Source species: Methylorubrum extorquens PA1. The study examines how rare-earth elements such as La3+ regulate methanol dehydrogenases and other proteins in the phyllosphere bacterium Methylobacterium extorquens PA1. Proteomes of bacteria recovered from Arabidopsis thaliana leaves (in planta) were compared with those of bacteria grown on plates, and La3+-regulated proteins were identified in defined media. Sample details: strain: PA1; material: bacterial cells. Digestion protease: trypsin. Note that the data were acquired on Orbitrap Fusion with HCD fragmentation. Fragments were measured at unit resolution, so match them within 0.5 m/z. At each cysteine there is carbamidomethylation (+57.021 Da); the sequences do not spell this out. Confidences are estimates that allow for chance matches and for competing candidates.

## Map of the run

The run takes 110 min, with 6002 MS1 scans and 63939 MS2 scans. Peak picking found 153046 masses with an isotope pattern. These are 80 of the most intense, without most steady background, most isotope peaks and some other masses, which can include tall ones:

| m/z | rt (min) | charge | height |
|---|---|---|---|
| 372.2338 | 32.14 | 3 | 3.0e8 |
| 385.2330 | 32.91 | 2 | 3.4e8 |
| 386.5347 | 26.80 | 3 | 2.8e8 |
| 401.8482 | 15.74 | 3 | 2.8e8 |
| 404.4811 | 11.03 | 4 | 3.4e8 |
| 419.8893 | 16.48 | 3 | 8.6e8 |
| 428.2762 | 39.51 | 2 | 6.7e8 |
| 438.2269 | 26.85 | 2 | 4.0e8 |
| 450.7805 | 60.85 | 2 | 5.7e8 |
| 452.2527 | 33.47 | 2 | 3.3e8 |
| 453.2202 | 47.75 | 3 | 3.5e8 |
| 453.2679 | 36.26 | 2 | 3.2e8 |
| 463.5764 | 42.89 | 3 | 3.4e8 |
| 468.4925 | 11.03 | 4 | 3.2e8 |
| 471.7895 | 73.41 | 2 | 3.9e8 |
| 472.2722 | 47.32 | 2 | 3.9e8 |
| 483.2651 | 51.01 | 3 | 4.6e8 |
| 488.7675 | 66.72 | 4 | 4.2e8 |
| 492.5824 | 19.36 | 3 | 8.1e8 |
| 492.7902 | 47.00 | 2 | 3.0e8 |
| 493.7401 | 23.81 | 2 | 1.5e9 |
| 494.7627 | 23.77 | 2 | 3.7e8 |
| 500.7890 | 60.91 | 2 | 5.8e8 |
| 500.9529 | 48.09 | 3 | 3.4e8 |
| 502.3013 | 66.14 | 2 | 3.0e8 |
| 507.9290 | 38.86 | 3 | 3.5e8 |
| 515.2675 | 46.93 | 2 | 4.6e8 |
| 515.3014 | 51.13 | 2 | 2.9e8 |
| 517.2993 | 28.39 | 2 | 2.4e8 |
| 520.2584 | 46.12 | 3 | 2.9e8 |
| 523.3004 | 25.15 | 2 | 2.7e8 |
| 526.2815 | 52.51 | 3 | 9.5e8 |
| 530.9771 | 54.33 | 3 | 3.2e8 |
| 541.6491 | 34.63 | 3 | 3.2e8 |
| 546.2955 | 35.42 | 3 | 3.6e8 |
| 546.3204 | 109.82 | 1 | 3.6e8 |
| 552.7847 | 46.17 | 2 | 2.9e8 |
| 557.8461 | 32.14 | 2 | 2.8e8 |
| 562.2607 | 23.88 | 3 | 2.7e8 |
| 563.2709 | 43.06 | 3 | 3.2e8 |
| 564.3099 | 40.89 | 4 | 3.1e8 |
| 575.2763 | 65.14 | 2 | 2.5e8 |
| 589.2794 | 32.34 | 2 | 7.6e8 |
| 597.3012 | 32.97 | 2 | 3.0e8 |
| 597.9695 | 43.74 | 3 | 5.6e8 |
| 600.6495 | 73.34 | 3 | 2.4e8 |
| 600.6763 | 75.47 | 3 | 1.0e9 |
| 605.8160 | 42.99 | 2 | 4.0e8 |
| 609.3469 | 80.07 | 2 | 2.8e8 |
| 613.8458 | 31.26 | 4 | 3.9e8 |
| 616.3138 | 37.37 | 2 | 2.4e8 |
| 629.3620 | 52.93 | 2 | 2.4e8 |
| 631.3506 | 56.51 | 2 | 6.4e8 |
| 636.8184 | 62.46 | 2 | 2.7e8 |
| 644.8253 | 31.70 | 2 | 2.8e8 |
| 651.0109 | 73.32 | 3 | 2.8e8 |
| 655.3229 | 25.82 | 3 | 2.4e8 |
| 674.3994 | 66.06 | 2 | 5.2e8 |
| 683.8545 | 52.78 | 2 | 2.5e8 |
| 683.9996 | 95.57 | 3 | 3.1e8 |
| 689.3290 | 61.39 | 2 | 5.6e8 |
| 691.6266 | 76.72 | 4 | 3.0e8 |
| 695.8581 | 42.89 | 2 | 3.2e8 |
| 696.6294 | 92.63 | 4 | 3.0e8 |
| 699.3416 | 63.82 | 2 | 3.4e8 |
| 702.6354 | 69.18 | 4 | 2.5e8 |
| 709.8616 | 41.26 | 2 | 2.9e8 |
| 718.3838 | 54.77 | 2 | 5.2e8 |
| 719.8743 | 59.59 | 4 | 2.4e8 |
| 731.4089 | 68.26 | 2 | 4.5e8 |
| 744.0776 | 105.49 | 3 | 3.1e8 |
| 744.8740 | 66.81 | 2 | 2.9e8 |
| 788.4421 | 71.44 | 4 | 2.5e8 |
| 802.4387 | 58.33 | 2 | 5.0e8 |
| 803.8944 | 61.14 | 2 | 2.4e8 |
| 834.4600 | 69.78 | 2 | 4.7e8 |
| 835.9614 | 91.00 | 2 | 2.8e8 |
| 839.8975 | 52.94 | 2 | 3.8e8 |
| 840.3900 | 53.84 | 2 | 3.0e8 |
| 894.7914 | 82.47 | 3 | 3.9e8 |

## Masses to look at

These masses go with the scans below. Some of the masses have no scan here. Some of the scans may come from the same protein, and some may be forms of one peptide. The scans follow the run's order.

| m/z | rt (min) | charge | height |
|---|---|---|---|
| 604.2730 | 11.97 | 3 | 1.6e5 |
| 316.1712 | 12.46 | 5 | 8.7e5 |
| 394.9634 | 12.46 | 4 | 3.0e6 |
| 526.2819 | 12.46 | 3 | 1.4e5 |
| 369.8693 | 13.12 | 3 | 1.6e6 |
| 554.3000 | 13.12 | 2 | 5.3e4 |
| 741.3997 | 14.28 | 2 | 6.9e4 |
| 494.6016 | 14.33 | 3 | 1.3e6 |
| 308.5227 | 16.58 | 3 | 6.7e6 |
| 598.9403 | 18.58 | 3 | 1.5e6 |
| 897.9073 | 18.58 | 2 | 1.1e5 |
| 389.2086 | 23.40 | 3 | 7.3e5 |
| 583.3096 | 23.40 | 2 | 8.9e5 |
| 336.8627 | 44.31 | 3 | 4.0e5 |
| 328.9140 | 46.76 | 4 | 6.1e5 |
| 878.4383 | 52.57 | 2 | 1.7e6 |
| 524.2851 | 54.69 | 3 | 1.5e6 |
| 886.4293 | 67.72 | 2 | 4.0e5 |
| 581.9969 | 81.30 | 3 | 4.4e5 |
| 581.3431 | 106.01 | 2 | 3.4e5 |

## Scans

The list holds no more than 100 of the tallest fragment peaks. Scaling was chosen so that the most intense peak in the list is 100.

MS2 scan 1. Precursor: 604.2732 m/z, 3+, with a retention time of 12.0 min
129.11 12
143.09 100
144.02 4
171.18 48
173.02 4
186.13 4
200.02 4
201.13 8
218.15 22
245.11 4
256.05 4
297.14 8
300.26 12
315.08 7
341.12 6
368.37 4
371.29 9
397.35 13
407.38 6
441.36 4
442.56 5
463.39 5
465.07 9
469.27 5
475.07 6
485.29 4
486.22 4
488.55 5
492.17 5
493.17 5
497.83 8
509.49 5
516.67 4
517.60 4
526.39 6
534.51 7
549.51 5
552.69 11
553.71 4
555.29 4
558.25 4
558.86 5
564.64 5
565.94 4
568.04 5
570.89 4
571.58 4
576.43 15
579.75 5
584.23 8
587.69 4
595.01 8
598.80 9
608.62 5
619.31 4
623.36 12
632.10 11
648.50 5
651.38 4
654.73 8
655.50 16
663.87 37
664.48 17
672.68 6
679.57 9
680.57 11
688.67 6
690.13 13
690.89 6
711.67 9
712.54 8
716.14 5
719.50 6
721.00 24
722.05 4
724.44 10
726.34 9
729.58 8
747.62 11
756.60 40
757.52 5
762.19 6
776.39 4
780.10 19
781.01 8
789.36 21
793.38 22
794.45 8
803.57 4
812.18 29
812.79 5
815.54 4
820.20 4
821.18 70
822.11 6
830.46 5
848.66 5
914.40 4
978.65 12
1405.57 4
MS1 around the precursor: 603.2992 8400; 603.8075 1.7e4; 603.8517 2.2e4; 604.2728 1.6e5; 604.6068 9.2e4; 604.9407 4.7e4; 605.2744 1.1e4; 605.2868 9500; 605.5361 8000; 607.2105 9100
Candidates:
1. AVEANPNHGQPM[Oxidation]SEDAK: confident, 99%
Interpreted peaks:
mz,ion
218.15,y2
793.38,y7
397.35,y7++
663.87,y12++
721.00,y13++
756.60,y14++
821.18,y15++
171.18,b2
300.26,b3
371.29,b4
485.29,b5
632.10,b12++
129.11,y1-H2O
201.13,y2-NH3
776.39,y7-NH3
747.62,y14-H2O++
143.09,a2
794.45,y7 M+1

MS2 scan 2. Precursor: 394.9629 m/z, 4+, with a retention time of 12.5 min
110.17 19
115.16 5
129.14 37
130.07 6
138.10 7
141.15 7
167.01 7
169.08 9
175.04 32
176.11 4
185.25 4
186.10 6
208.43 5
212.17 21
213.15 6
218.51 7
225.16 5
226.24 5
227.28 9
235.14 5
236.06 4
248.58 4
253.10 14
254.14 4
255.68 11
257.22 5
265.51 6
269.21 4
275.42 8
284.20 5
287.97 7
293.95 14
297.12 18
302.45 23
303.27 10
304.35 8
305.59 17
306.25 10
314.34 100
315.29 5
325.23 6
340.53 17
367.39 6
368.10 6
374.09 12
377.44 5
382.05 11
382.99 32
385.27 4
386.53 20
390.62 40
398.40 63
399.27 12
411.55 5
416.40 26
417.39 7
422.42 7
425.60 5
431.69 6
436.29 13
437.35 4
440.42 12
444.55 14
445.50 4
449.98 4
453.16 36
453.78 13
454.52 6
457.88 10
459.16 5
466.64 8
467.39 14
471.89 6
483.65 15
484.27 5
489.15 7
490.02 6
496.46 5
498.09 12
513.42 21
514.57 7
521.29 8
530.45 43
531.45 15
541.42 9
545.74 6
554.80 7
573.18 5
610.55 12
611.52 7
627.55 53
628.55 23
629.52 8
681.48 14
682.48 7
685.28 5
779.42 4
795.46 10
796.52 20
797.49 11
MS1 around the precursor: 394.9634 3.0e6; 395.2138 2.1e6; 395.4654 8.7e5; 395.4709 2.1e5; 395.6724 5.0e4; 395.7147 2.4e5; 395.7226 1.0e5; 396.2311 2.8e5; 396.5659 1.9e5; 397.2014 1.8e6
Candidates:
1. QGQRLDDHPNLKR: confident, 99%
Interpreted peaks:
mz,ion
175.04,y1
416.40,y3
530.45,y4
627.55,y5
382.99,y6++
440.42,y7++
498.09,y8++
186.10,b2
513.42,y4-NH3
610.55,y5-NH3
169.08,b2-NH3
297.12,b3-NH3
795.46,b7-H2O
314.34,b3 or y5++
398.40,y3-H2O or b7-H2O++
390.62,precursor-H2O++++
110.17,immonium H
417.39,y3 M+1
514.57,y4-NH3 M+1
531.45,y4 M+1
611.52,y5-NH3 M+1
628.55,y5 M+1

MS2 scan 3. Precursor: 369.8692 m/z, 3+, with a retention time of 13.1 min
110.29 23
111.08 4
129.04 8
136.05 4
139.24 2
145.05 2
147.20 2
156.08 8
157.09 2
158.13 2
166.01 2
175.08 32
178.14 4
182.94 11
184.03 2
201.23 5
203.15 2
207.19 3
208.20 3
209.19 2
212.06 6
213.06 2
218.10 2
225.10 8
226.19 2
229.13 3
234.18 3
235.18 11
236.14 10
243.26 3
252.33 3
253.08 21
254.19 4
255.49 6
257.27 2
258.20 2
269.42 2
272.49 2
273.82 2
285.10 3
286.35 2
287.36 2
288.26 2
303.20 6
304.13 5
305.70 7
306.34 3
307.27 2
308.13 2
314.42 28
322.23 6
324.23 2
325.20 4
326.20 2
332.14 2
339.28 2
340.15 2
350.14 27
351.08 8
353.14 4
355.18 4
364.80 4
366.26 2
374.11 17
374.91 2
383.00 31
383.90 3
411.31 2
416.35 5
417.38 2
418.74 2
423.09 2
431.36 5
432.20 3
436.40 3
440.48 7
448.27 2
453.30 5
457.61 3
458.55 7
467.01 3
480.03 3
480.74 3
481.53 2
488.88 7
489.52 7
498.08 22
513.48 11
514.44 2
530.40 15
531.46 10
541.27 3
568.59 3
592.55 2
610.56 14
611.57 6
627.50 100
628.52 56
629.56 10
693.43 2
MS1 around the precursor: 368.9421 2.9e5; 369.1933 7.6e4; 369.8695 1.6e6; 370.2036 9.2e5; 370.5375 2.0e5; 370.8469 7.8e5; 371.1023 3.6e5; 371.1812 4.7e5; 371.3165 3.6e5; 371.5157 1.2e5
Compared with scan 2, the neutral mass is about 469.24 Da lighter. The peaks in common include scan 2's y1, y3, y4, y5, y6++ and y8++.
Candidates:
1. LDDHPNLKR: confident, 99%
Interpreted peaks:
mz,ion
175.08,y1
303.20,y2
416.35,y3
530.40,y4
627.50,y5
314.42,y5++
383.00,y6++
498.08,y8++
229.13,b2
110.29,immonium H
417.38,y3 M+1

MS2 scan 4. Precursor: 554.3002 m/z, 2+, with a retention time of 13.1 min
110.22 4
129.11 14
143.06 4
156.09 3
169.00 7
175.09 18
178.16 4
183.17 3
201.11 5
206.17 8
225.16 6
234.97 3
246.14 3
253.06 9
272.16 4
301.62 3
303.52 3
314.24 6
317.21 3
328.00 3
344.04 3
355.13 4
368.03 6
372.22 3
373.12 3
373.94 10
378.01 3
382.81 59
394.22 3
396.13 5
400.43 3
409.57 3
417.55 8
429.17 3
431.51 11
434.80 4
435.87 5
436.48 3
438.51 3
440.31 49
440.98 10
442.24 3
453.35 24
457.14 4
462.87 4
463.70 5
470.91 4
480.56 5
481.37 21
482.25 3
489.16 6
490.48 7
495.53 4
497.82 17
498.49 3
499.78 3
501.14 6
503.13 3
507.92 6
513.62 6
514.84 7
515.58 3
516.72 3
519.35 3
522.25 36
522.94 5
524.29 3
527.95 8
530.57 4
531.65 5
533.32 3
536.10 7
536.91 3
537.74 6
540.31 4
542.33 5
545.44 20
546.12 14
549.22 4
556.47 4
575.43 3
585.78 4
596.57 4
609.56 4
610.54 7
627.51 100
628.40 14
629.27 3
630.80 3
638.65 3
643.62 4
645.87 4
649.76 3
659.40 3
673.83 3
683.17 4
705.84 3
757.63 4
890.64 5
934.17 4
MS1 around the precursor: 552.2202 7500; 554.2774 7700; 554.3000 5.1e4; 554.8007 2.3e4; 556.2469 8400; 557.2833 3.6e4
The same neutral mass as scan 3, in a different charge state and at about the same time. Shared peaks include that scan's y1, y5, y6++ and y8++.
Candidates:
1. LDDHPNLKR: confident, 99%
Interpreted peaks:
mz,ion
175.09,y1
627.51,y5
382.81,y6++
440.31,y7++
497.82,y8++
481.37,b4
431.51,y7-H2O++
201.11,a2
453.35,a4
545.44,precursor-H2O++
110.22,immonium H
482.25,b4 M+1
628.40,y5 M+1

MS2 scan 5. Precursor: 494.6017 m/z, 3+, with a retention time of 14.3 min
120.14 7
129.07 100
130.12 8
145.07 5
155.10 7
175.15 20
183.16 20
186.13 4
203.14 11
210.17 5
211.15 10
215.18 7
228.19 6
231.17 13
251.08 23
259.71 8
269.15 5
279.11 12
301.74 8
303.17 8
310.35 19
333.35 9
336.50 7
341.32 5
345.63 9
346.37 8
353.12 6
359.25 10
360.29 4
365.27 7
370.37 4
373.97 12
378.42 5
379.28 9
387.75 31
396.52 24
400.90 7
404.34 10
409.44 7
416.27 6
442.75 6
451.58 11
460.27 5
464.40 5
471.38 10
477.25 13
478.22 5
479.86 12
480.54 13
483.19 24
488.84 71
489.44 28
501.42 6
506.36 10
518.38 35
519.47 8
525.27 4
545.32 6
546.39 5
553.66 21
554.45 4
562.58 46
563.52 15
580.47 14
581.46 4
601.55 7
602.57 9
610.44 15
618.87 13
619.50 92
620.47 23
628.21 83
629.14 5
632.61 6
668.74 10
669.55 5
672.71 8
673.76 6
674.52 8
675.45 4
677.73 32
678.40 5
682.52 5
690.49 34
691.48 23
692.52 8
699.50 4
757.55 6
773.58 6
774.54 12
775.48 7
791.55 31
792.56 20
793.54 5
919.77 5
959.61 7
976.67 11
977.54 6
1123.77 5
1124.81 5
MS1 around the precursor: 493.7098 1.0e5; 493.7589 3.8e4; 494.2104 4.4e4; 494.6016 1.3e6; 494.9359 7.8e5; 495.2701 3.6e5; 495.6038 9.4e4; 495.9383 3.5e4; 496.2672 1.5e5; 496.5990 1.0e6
Candidates:
1. KVMFGQTATNTKR: confident, 99%
Interpreted peaks:
mz,ion
175.15,y1
404.34,y3
518.38,y4
259.71,y4++
619.50,y5
310.35,y5++
690.49,y6
231.17,y6+++
791.55,y7
396.52,y7++
460.27,y8++
976.67,y9
1123.77,y10
562.58,y10++
628.21,y11++
677.73,y12++
228.19,b2
359.25,b3
506.36,b4
483.19,b9++
501.42,y4-NH3
959.61,y9-NH3
479.86,y9-H2O++
618.87,y11-H2O++
211.15,b2-NH3
341.32,b3-H2O
774.54,b7-H2O or y7-NH3
120.14,immonium F
519.47,y4 M+1
620.47,y5 M+1
977.54,y9 M+1

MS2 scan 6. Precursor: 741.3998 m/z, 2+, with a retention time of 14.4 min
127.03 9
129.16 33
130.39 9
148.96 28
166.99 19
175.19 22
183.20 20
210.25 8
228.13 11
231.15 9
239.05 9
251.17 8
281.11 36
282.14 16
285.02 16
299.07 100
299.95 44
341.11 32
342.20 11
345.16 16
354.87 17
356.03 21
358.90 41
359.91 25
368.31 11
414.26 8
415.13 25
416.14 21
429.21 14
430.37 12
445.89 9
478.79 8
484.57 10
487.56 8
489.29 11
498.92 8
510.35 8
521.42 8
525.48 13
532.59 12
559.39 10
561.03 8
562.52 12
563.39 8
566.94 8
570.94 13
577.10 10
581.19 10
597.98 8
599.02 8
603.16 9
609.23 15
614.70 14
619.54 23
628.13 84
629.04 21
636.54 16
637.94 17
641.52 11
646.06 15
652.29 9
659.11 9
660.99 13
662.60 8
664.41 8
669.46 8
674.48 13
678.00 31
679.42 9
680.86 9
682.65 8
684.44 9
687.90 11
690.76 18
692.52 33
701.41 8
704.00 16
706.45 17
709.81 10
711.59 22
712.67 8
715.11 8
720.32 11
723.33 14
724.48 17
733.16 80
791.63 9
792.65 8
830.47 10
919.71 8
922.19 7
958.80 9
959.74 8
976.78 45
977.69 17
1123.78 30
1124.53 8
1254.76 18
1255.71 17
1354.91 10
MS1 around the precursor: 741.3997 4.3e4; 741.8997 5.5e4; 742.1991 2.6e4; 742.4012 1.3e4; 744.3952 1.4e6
Same neutral mass as scan 5, in a different charge state and at about the same time. Recurring here: scan 5's y1, y5, y7, y9, y10, y10++ and y11++.
Candidates:
1. KVMFGQTATNTKR: confident, 99%
Interpreted peaks:
mz,ion
175.19,y1
619.54,y5
791.63,y7
919.71,y8
976.78,y9
1123.78,y10
562.52,y10++
1254.76,y11
628.13,y11++
210.25,b2-H2O
674.48,b6-NH3
977.69,y9 M+1
1255.71,y11 M+1

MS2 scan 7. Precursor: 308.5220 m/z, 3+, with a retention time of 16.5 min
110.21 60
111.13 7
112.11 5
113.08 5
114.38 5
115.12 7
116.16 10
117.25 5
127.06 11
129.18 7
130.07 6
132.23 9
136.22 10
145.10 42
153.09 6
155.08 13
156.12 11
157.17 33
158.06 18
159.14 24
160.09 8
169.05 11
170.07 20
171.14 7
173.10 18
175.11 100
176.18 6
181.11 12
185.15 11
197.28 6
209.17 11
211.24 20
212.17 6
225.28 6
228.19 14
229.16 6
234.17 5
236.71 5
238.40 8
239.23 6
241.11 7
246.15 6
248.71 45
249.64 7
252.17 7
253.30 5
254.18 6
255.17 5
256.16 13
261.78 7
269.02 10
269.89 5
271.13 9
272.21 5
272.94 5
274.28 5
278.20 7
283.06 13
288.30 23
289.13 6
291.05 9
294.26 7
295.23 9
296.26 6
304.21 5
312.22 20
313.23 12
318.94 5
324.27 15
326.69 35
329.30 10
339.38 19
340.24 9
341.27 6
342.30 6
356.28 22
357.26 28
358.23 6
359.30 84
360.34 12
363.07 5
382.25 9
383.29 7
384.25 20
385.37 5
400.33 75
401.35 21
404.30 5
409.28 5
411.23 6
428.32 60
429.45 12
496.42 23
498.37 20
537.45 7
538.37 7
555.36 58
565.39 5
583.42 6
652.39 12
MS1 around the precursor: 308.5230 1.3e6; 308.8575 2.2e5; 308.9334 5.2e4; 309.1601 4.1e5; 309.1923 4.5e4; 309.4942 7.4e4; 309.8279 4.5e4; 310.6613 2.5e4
Candidates: none found

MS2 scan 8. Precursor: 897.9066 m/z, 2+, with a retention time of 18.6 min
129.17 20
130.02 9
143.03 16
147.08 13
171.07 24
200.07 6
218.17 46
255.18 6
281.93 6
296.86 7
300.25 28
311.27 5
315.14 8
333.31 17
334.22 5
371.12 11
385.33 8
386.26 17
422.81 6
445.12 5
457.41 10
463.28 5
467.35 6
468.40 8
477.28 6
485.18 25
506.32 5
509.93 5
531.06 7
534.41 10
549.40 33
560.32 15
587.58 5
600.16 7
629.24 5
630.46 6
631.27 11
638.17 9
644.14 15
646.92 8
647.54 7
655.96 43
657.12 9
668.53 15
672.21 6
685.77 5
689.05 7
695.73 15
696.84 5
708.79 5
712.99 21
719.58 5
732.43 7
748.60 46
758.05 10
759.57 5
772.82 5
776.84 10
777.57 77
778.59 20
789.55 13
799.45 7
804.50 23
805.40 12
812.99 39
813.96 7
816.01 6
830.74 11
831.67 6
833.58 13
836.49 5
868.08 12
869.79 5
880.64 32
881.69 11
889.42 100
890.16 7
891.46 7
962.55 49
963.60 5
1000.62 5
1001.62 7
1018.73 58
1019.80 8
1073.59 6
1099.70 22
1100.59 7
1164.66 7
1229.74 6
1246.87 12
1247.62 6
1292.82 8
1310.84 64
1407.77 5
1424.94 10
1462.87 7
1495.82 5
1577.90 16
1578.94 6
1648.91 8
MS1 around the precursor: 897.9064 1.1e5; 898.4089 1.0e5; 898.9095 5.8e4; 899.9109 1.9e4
Relative to scan 1, the neutral mass is about 16.00 Da lighter. Shared peaks include that scan's b2, b3, b4, b5 and y2. Moved by the same mass, divided by the ion's charge: scan 1's y7 to 777.57, y12++ to 655.96, y13++ to 712.99, y14++ to 748.60, y15++ to 812.99.
Candidates:
1. AVEANPNHGQPMSEDAK: confident, 99%
Interpreted peaks:
mz,ion
147.08,y1
218.17,y2
333.31,y3
549.40,y5
777.57,y7
962.55,y9
1099.70,y10
1310.84,y12
655.96,y12++
1424.94,y13
712.99,y13++
1495.82,y14
748.60,y14++
812.99,y15++
171.07,b2
300.25,b3
371.12,b4
485.18,b5
833.58,b8
1018.73,b10
1246.87,b12
1462.87,b14
1577.90,b15
789.55,b15++
1648.91,b16
129.17,y1-H2O
759.57,y7-H2O
1292.82,y12-H2O
646.92,y12-H2O++
1407.77,y13-NH3
467.35,b5-H2O
468.40,b5-NH3
1000.62,b10-H2O
1001.62,b10-NH3
1229.74,b12-NH3
457.41,a5
668.53,a7
778.59,y7 M+1
963.60,y9 M+1
1019.80,b10 M+1
1100.59,y10 M+1
1578.94,b15 M+1

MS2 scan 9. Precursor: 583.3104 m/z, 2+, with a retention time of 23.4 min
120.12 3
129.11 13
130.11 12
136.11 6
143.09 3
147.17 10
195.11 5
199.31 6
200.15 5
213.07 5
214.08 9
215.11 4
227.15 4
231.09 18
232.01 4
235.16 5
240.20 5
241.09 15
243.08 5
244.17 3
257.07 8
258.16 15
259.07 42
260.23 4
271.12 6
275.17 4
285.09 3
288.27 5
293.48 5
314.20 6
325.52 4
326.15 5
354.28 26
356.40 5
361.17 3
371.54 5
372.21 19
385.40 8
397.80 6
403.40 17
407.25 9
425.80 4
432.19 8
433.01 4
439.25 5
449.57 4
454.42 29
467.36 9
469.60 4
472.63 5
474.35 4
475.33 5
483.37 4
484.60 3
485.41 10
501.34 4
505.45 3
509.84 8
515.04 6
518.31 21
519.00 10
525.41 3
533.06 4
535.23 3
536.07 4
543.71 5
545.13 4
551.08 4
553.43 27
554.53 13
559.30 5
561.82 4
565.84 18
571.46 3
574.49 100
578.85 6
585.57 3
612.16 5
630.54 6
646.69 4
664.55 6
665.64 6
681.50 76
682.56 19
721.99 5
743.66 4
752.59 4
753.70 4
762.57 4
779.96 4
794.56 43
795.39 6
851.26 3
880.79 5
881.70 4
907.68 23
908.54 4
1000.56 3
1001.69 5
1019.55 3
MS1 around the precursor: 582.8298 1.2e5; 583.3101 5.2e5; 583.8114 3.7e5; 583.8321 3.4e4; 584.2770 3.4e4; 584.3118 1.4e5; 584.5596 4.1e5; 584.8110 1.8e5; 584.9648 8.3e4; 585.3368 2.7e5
Candidates:
1. EELLYDKQK: confident, 99%
Interpreted peaks:
mz,ion
147.17,y1
403.40,y3
518.31,y4
681.50,y5
794.56,y6
907.68,y7
454.42,y7++
519.00,y8++
259.07,b2
372.21,b3
485.41,b4
258.16,y2-NH3
385.40,y3-H2O
241.09,b2-H2O
354.28,b3-H2O
467.36,b4-H2O
1001.69,b8-H2O
231.09,a2
574.49,precursor-H2O++
136.11,immonium Y
682.56,y5 M+1
795.39,y6 M+1
908.54,y7 M+1

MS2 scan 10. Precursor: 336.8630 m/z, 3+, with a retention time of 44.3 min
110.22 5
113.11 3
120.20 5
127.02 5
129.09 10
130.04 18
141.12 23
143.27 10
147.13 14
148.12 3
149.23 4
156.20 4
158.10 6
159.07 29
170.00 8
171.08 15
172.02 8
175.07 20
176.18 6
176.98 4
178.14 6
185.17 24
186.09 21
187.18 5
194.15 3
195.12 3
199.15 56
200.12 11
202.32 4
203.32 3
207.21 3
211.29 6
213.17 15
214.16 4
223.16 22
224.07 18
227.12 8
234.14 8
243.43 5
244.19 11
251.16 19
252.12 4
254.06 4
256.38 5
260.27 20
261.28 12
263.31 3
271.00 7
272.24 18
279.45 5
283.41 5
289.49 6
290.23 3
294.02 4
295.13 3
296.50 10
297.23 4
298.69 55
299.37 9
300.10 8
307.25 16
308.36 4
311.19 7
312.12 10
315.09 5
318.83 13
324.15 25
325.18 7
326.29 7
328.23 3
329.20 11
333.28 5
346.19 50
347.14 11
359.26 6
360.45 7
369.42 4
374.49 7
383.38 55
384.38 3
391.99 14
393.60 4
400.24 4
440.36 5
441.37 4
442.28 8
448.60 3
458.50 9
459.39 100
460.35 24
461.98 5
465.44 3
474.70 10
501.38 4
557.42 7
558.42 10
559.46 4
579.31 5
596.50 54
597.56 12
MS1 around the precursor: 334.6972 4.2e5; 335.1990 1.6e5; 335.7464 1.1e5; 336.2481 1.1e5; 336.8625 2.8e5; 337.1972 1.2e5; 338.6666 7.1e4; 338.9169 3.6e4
Candidates:
1. LIWHIGNR: confident, 98%
Interpreted peaks:
mz,ion
175.07,y1
346.19,y3
459.39,y4
596.50,y5
298.69,y5++
391.99,y6++
227.12,b2
329.20,y3-NH3
199.15,a2
110.22,immonium H
159.07,immonium W
460.35,y4 M+1
597.56,y5 M+1

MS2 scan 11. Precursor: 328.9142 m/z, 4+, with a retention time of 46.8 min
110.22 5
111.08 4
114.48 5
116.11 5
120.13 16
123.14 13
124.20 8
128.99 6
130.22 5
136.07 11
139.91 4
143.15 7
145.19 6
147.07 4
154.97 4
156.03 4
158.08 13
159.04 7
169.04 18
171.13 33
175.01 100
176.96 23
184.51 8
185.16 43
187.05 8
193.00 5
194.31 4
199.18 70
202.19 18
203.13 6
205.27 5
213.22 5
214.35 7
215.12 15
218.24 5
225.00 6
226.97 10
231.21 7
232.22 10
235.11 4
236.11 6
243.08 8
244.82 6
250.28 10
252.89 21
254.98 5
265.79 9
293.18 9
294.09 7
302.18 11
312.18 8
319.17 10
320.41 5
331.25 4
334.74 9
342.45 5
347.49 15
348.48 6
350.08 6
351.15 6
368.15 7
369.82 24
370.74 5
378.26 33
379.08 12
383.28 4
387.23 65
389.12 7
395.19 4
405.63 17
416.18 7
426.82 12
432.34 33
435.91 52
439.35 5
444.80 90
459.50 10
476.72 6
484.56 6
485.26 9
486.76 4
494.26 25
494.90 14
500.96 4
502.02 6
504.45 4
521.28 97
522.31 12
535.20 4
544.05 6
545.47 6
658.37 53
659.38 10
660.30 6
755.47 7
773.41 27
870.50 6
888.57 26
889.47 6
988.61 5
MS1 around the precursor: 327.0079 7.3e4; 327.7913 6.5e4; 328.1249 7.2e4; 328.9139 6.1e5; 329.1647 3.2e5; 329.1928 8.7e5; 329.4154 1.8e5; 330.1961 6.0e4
Candidates:
1. PGGGGASTLMDPPR: possible, 45%
Interpreted peaks:
mz,ion
175.01,y1
185.16,y3++
494.26,y9++
154.97,b2
199.18,b6++
293.18,b8++
521.28,b12++
158.08,y1-NH3
485.26,y9-H2O++
243.08,b7++ or y4++

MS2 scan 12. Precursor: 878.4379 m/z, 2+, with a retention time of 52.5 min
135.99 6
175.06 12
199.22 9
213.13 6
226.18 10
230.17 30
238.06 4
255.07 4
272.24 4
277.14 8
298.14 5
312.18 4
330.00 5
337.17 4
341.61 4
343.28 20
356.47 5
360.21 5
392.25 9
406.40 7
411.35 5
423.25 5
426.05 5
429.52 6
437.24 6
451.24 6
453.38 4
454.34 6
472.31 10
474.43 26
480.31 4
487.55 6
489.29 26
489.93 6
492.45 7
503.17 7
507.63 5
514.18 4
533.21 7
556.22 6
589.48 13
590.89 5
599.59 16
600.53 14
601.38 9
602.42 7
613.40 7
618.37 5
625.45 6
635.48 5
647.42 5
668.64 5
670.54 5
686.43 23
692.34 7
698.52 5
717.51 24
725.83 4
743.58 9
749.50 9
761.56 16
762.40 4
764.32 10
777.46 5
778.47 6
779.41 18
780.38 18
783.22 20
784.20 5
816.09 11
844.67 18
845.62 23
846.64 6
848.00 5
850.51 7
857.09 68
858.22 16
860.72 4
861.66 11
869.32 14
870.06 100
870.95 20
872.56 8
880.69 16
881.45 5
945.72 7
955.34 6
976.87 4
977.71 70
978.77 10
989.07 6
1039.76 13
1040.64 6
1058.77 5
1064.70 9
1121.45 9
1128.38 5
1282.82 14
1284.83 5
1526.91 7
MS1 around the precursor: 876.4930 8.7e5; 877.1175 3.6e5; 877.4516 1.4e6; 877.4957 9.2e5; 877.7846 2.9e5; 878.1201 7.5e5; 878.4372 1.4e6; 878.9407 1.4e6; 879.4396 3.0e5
Candidates:
1. TQLEYGSPPPPPPGRY: confident, 99%
Interpreted peaks:
mz,ion
492.45,y4
589.48,y5
686.43,y6
880.69,y8
977.71,y9
489.29,y9++
1064.70,y10
1121.45,y11
1284.83,y12
1526.91,y14
764.32,y14++
230.17,b2
343.28,b3
472.31,b4
635.48,b5
692.34,b6
779.41,b7
474.43,y4-H2O
213.13,b2-NH3
454.34,b4-H2O
618.37,b5-NH3
761.56,b7-H2O
869.32,precursor-H2O++
978.77,y9 M+1

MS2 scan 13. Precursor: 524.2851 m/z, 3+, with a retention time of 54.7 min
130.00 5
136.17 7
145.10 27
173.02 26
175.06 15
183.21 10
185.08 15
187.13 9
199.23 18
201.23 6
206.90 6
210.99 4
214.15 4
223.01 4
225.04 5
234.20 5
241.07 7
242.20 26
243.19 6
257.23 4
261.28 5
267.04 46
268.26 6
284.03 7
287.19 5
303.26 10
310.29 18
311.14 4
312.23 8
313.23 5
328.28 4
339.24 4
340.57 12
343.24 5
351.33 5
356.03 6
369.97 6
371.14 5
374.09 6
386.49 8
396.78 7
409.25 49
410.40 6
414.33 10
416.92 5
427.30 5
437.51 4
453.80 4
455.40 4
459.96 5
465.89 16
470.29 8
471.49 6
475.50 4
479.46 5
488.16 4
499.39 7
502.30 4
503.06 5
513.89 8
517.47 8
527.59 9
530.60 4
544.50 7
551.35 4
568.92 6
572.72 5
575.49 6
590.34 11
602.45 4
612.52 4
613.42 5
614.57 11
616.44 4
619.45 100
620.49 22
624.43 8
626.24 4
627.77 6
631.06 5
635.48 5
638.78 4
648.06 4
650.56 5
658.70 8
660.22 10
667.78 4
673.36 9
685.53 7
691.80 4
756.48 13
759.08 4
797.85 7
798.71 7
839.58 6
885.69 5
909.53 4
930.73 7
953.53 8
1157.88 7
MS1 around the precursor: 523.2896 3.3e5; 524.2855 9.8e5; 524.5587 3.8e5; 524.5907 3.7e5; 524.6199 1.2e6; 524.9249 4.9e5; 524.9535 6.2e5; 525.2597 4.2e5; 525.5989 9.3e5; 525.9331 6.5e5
Candidates: not identified

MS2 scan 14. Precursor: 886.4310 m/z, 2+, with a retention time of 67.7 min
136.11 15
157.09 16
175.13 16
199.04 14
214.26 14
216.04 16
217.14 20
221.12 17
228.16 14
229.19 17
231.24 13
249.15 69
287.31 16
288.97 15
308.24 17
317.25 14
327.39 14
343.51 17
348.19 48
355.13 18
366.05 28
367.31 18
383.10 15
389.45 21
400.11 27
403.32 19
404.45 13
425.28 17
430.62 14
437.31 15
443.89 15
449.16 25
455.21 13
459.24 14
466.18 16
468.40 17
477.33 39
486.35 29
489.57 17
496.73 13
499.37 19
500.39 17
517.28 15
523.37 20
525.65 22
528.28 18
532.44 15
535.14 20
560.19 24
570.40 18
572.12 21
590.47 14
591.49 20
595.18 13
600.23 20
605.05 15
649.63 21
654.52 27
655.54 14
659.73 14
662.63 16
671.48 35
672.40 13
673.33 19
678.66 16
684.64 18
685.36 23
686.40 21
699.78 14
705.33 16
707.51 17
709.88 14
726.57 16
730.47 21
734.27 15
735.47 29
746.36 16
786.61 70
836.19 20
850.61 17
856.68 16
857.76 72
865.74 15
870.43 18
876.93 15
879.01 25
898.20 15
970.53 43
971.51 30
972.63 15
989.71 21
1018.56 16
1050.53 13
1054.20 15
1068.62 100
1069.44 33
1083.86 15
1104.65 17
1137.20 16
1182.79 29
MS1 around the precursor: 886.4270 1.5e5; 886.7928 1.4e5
Candidates:
1. TFVELNPTDASTSSFR: confident, 99%
Interpreted peaks:
mz,ion
175.13,y1
870.43,y8
1068.62,y10
1182.79,y11
836.19,y15++
249.15,b2
348.19,b3
477.33,b4
590.47,b5
231.24,b2-H2O
459.24,b4-H2O
221.12,a2
1069.44,y10 M+1

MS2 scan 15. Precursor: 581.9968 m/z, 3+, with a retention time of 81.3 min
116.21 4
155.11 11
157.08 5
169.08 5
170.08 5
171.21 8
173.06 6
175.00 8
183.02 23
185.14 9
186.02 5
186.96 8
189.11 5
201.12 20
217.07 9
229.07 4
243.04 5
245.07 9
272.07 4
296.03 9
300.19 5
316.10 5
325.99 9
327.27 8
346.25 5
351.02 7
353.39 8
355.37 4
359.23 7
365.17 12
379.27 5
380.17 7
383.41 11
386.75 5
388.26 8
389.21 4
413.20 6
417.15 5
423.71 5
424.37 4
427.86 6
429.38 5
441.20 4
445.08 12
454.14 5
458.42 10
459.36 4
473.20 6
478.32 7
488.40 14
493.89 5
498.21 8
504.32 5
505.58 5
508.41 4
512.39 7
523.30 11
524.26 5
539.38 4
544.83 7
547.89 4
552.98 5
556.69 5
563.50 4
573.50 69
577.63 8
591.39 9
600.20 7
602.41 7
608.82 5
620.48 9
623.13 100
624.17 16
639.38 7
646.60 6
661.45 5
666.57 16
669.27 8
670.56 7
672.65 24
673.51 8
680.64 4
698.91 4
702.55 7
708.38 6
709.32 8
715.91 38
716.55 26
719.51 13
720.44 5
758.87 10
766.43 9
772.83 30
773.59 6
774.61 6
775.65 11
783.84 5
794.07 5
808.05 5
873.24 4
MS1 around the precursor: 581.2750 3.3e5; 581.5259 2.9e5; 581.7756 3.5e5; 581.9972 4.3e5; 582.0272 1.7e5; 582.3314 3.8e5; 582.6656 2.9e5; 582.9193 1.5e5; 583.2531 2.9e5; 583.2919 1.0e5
Candidates:
1. EALSVVGLSLPEAFRR: confident, 99%
Interpreted peaks:
mz,ion
478.32,y3
775.65,y6
445.08,y7++
488.40,y8++
325.99,y8+++
573.50,y10++
623.13,y11++
672.65,y12++
715.91,y13++
772.83,y14++
201.12,b2
183.02,b2-H2O
296.03,b3-H2O

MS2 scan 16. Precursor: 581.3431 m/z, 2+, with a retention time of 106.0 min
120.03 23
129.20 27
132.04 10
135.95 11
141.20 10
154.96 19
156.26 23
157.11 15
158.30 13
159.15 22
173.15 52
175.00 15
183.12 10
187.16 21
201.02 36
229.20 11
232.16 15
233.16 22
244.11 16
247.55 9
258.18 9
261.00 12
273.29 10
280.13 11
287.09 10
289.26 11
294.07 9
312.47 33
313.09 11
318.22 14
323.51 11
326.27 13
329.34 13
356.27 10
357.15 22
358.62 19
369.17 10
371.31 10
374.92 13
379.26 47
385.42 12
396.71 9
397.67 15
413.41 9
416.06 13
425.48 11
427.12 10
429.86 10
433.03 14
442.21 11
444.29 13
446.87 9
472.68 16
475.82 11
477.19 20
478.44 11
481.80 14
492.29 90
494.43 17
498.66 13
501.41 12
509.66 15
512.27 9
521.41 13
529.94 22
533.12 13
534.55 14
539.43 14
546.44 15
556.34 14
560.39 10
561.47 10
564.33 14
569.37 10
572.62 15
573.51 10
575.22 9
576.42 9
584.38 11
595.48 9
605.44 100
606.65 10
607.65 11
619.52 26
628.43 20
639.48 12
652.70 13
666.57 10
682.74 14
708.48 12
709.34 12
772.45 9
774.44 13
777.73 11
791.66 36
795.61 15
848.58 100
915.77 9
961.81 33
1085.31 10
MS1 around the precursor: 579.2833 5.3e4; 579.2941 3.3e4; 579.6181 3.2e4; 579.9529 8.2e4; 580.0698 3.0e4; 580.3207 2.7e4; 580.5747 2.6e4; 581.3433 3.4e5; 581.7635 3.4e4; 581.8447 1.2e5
Candidates:
1. LSLGWLLFGR: confident, 99%
Interpreted peaks:
mz,ion
175.00,y1
232.16,y2
379.26,y3
492.29,y4
605.44,y5
791.66,y6
848.58,y7
961.81,y8
201.02,b2
371.31,b4
183.12,b2-H2O
539.43,b5-H2O
173.15,a2
572.62,precursor-H2O++
120.03,immonium F
159.15,immonium W

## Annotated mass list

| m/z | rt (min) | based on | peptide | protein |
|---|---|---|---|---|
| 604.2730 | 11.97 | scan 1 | AVEANPNHGQPM[Oxidation]SEDAK | Glutathione S-transferase (A0A2N9APJ6) |
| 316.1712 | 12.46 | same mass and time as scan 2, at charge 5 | QGQRLDDHPNLKR | Glutathione S-transferase (A0A2N9APJ6) |
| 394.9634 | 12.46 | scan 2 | QGQRLDDHPNLKR | Glutathione S-transferase (A0A2N9APJ6) |
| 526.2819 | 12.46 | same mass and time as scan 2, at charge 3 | QGQRLDDHPNLKR | Glutathione S-transferase (A0A2N9APJ6) |
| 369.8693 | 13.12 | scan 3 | LDDHPNLKR | Glutathione S-transferase (A0A2N9APJ6) |
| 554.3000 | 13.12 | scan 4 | LDDHPNLKR | Glutathione S-transferase (A0A2N9APJ6) |
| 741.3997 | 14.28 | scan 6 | KVMFGQTATNTKR | Glutathione S-transferase (A0A2N9APJ6) |
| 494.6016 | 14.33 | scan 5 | KVMFGQTATNTKR | Glutathione S-transferase (A0A2N9APJ6) |
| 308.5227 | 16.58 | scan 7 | no label | - |
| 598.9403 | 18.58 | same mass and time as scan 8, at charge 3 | AVEANPNHGQPMSEDAK | Glutathione S-transferase (A0A2N9APJ6) |
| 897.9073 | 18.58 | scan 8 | AVEANPNHGQPMSEDAK | Glutathione S-transferase (A0A2N9APJ6) |
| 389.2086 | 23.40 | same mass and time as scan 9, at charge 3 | EELLYDKQK | nuoI |
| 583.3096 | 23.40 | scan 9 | EELLYDKQK | nuoI |
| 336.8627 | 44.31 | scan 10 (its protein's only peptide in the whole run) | LIWHIGNR | ureE (rests on one peptide) |
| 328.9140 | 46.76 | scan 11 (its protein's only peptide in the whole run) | PGGGGASTLMDPPR (only a guess) | Uncharacterized protein (A0A1S1P1C3), if the peptide is right (rests on one peptide) |
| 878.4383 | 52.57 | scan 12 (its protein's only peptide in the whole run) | TQLEYGSPPPPPPGRY | Uncharacterized protein (A0A2N9AQ33) (rests on one peptide) |
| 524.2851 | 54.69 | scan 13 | no label | - |
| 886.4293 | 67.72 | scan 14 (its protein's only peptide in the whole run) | TFVELNPTDASTSSFR | Hint domain-containing protein (A0AAX3WLG9) (rests on one peptide) |
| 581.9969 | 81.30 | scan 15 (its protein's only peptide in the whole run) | EALSVVGLSLPEAFRR | HAD-IA family hydrolase (A0AAX3WQ22) (rests on one peptide) |
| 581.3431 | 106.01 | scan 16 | LSLGWLLFGR | Ferric uptake regulation protein (A0A1S1P7Y8) |

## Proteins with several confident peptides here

- Scans 1, 2, 3, 4, 5, 6 and 8: 4 peptides of Glutathione S-transferase (TK0001_2610, A0A2N9APJ6, Methylorubrum extorquens). These scans cover residues 176-188 and 206-235 of its 235 residues.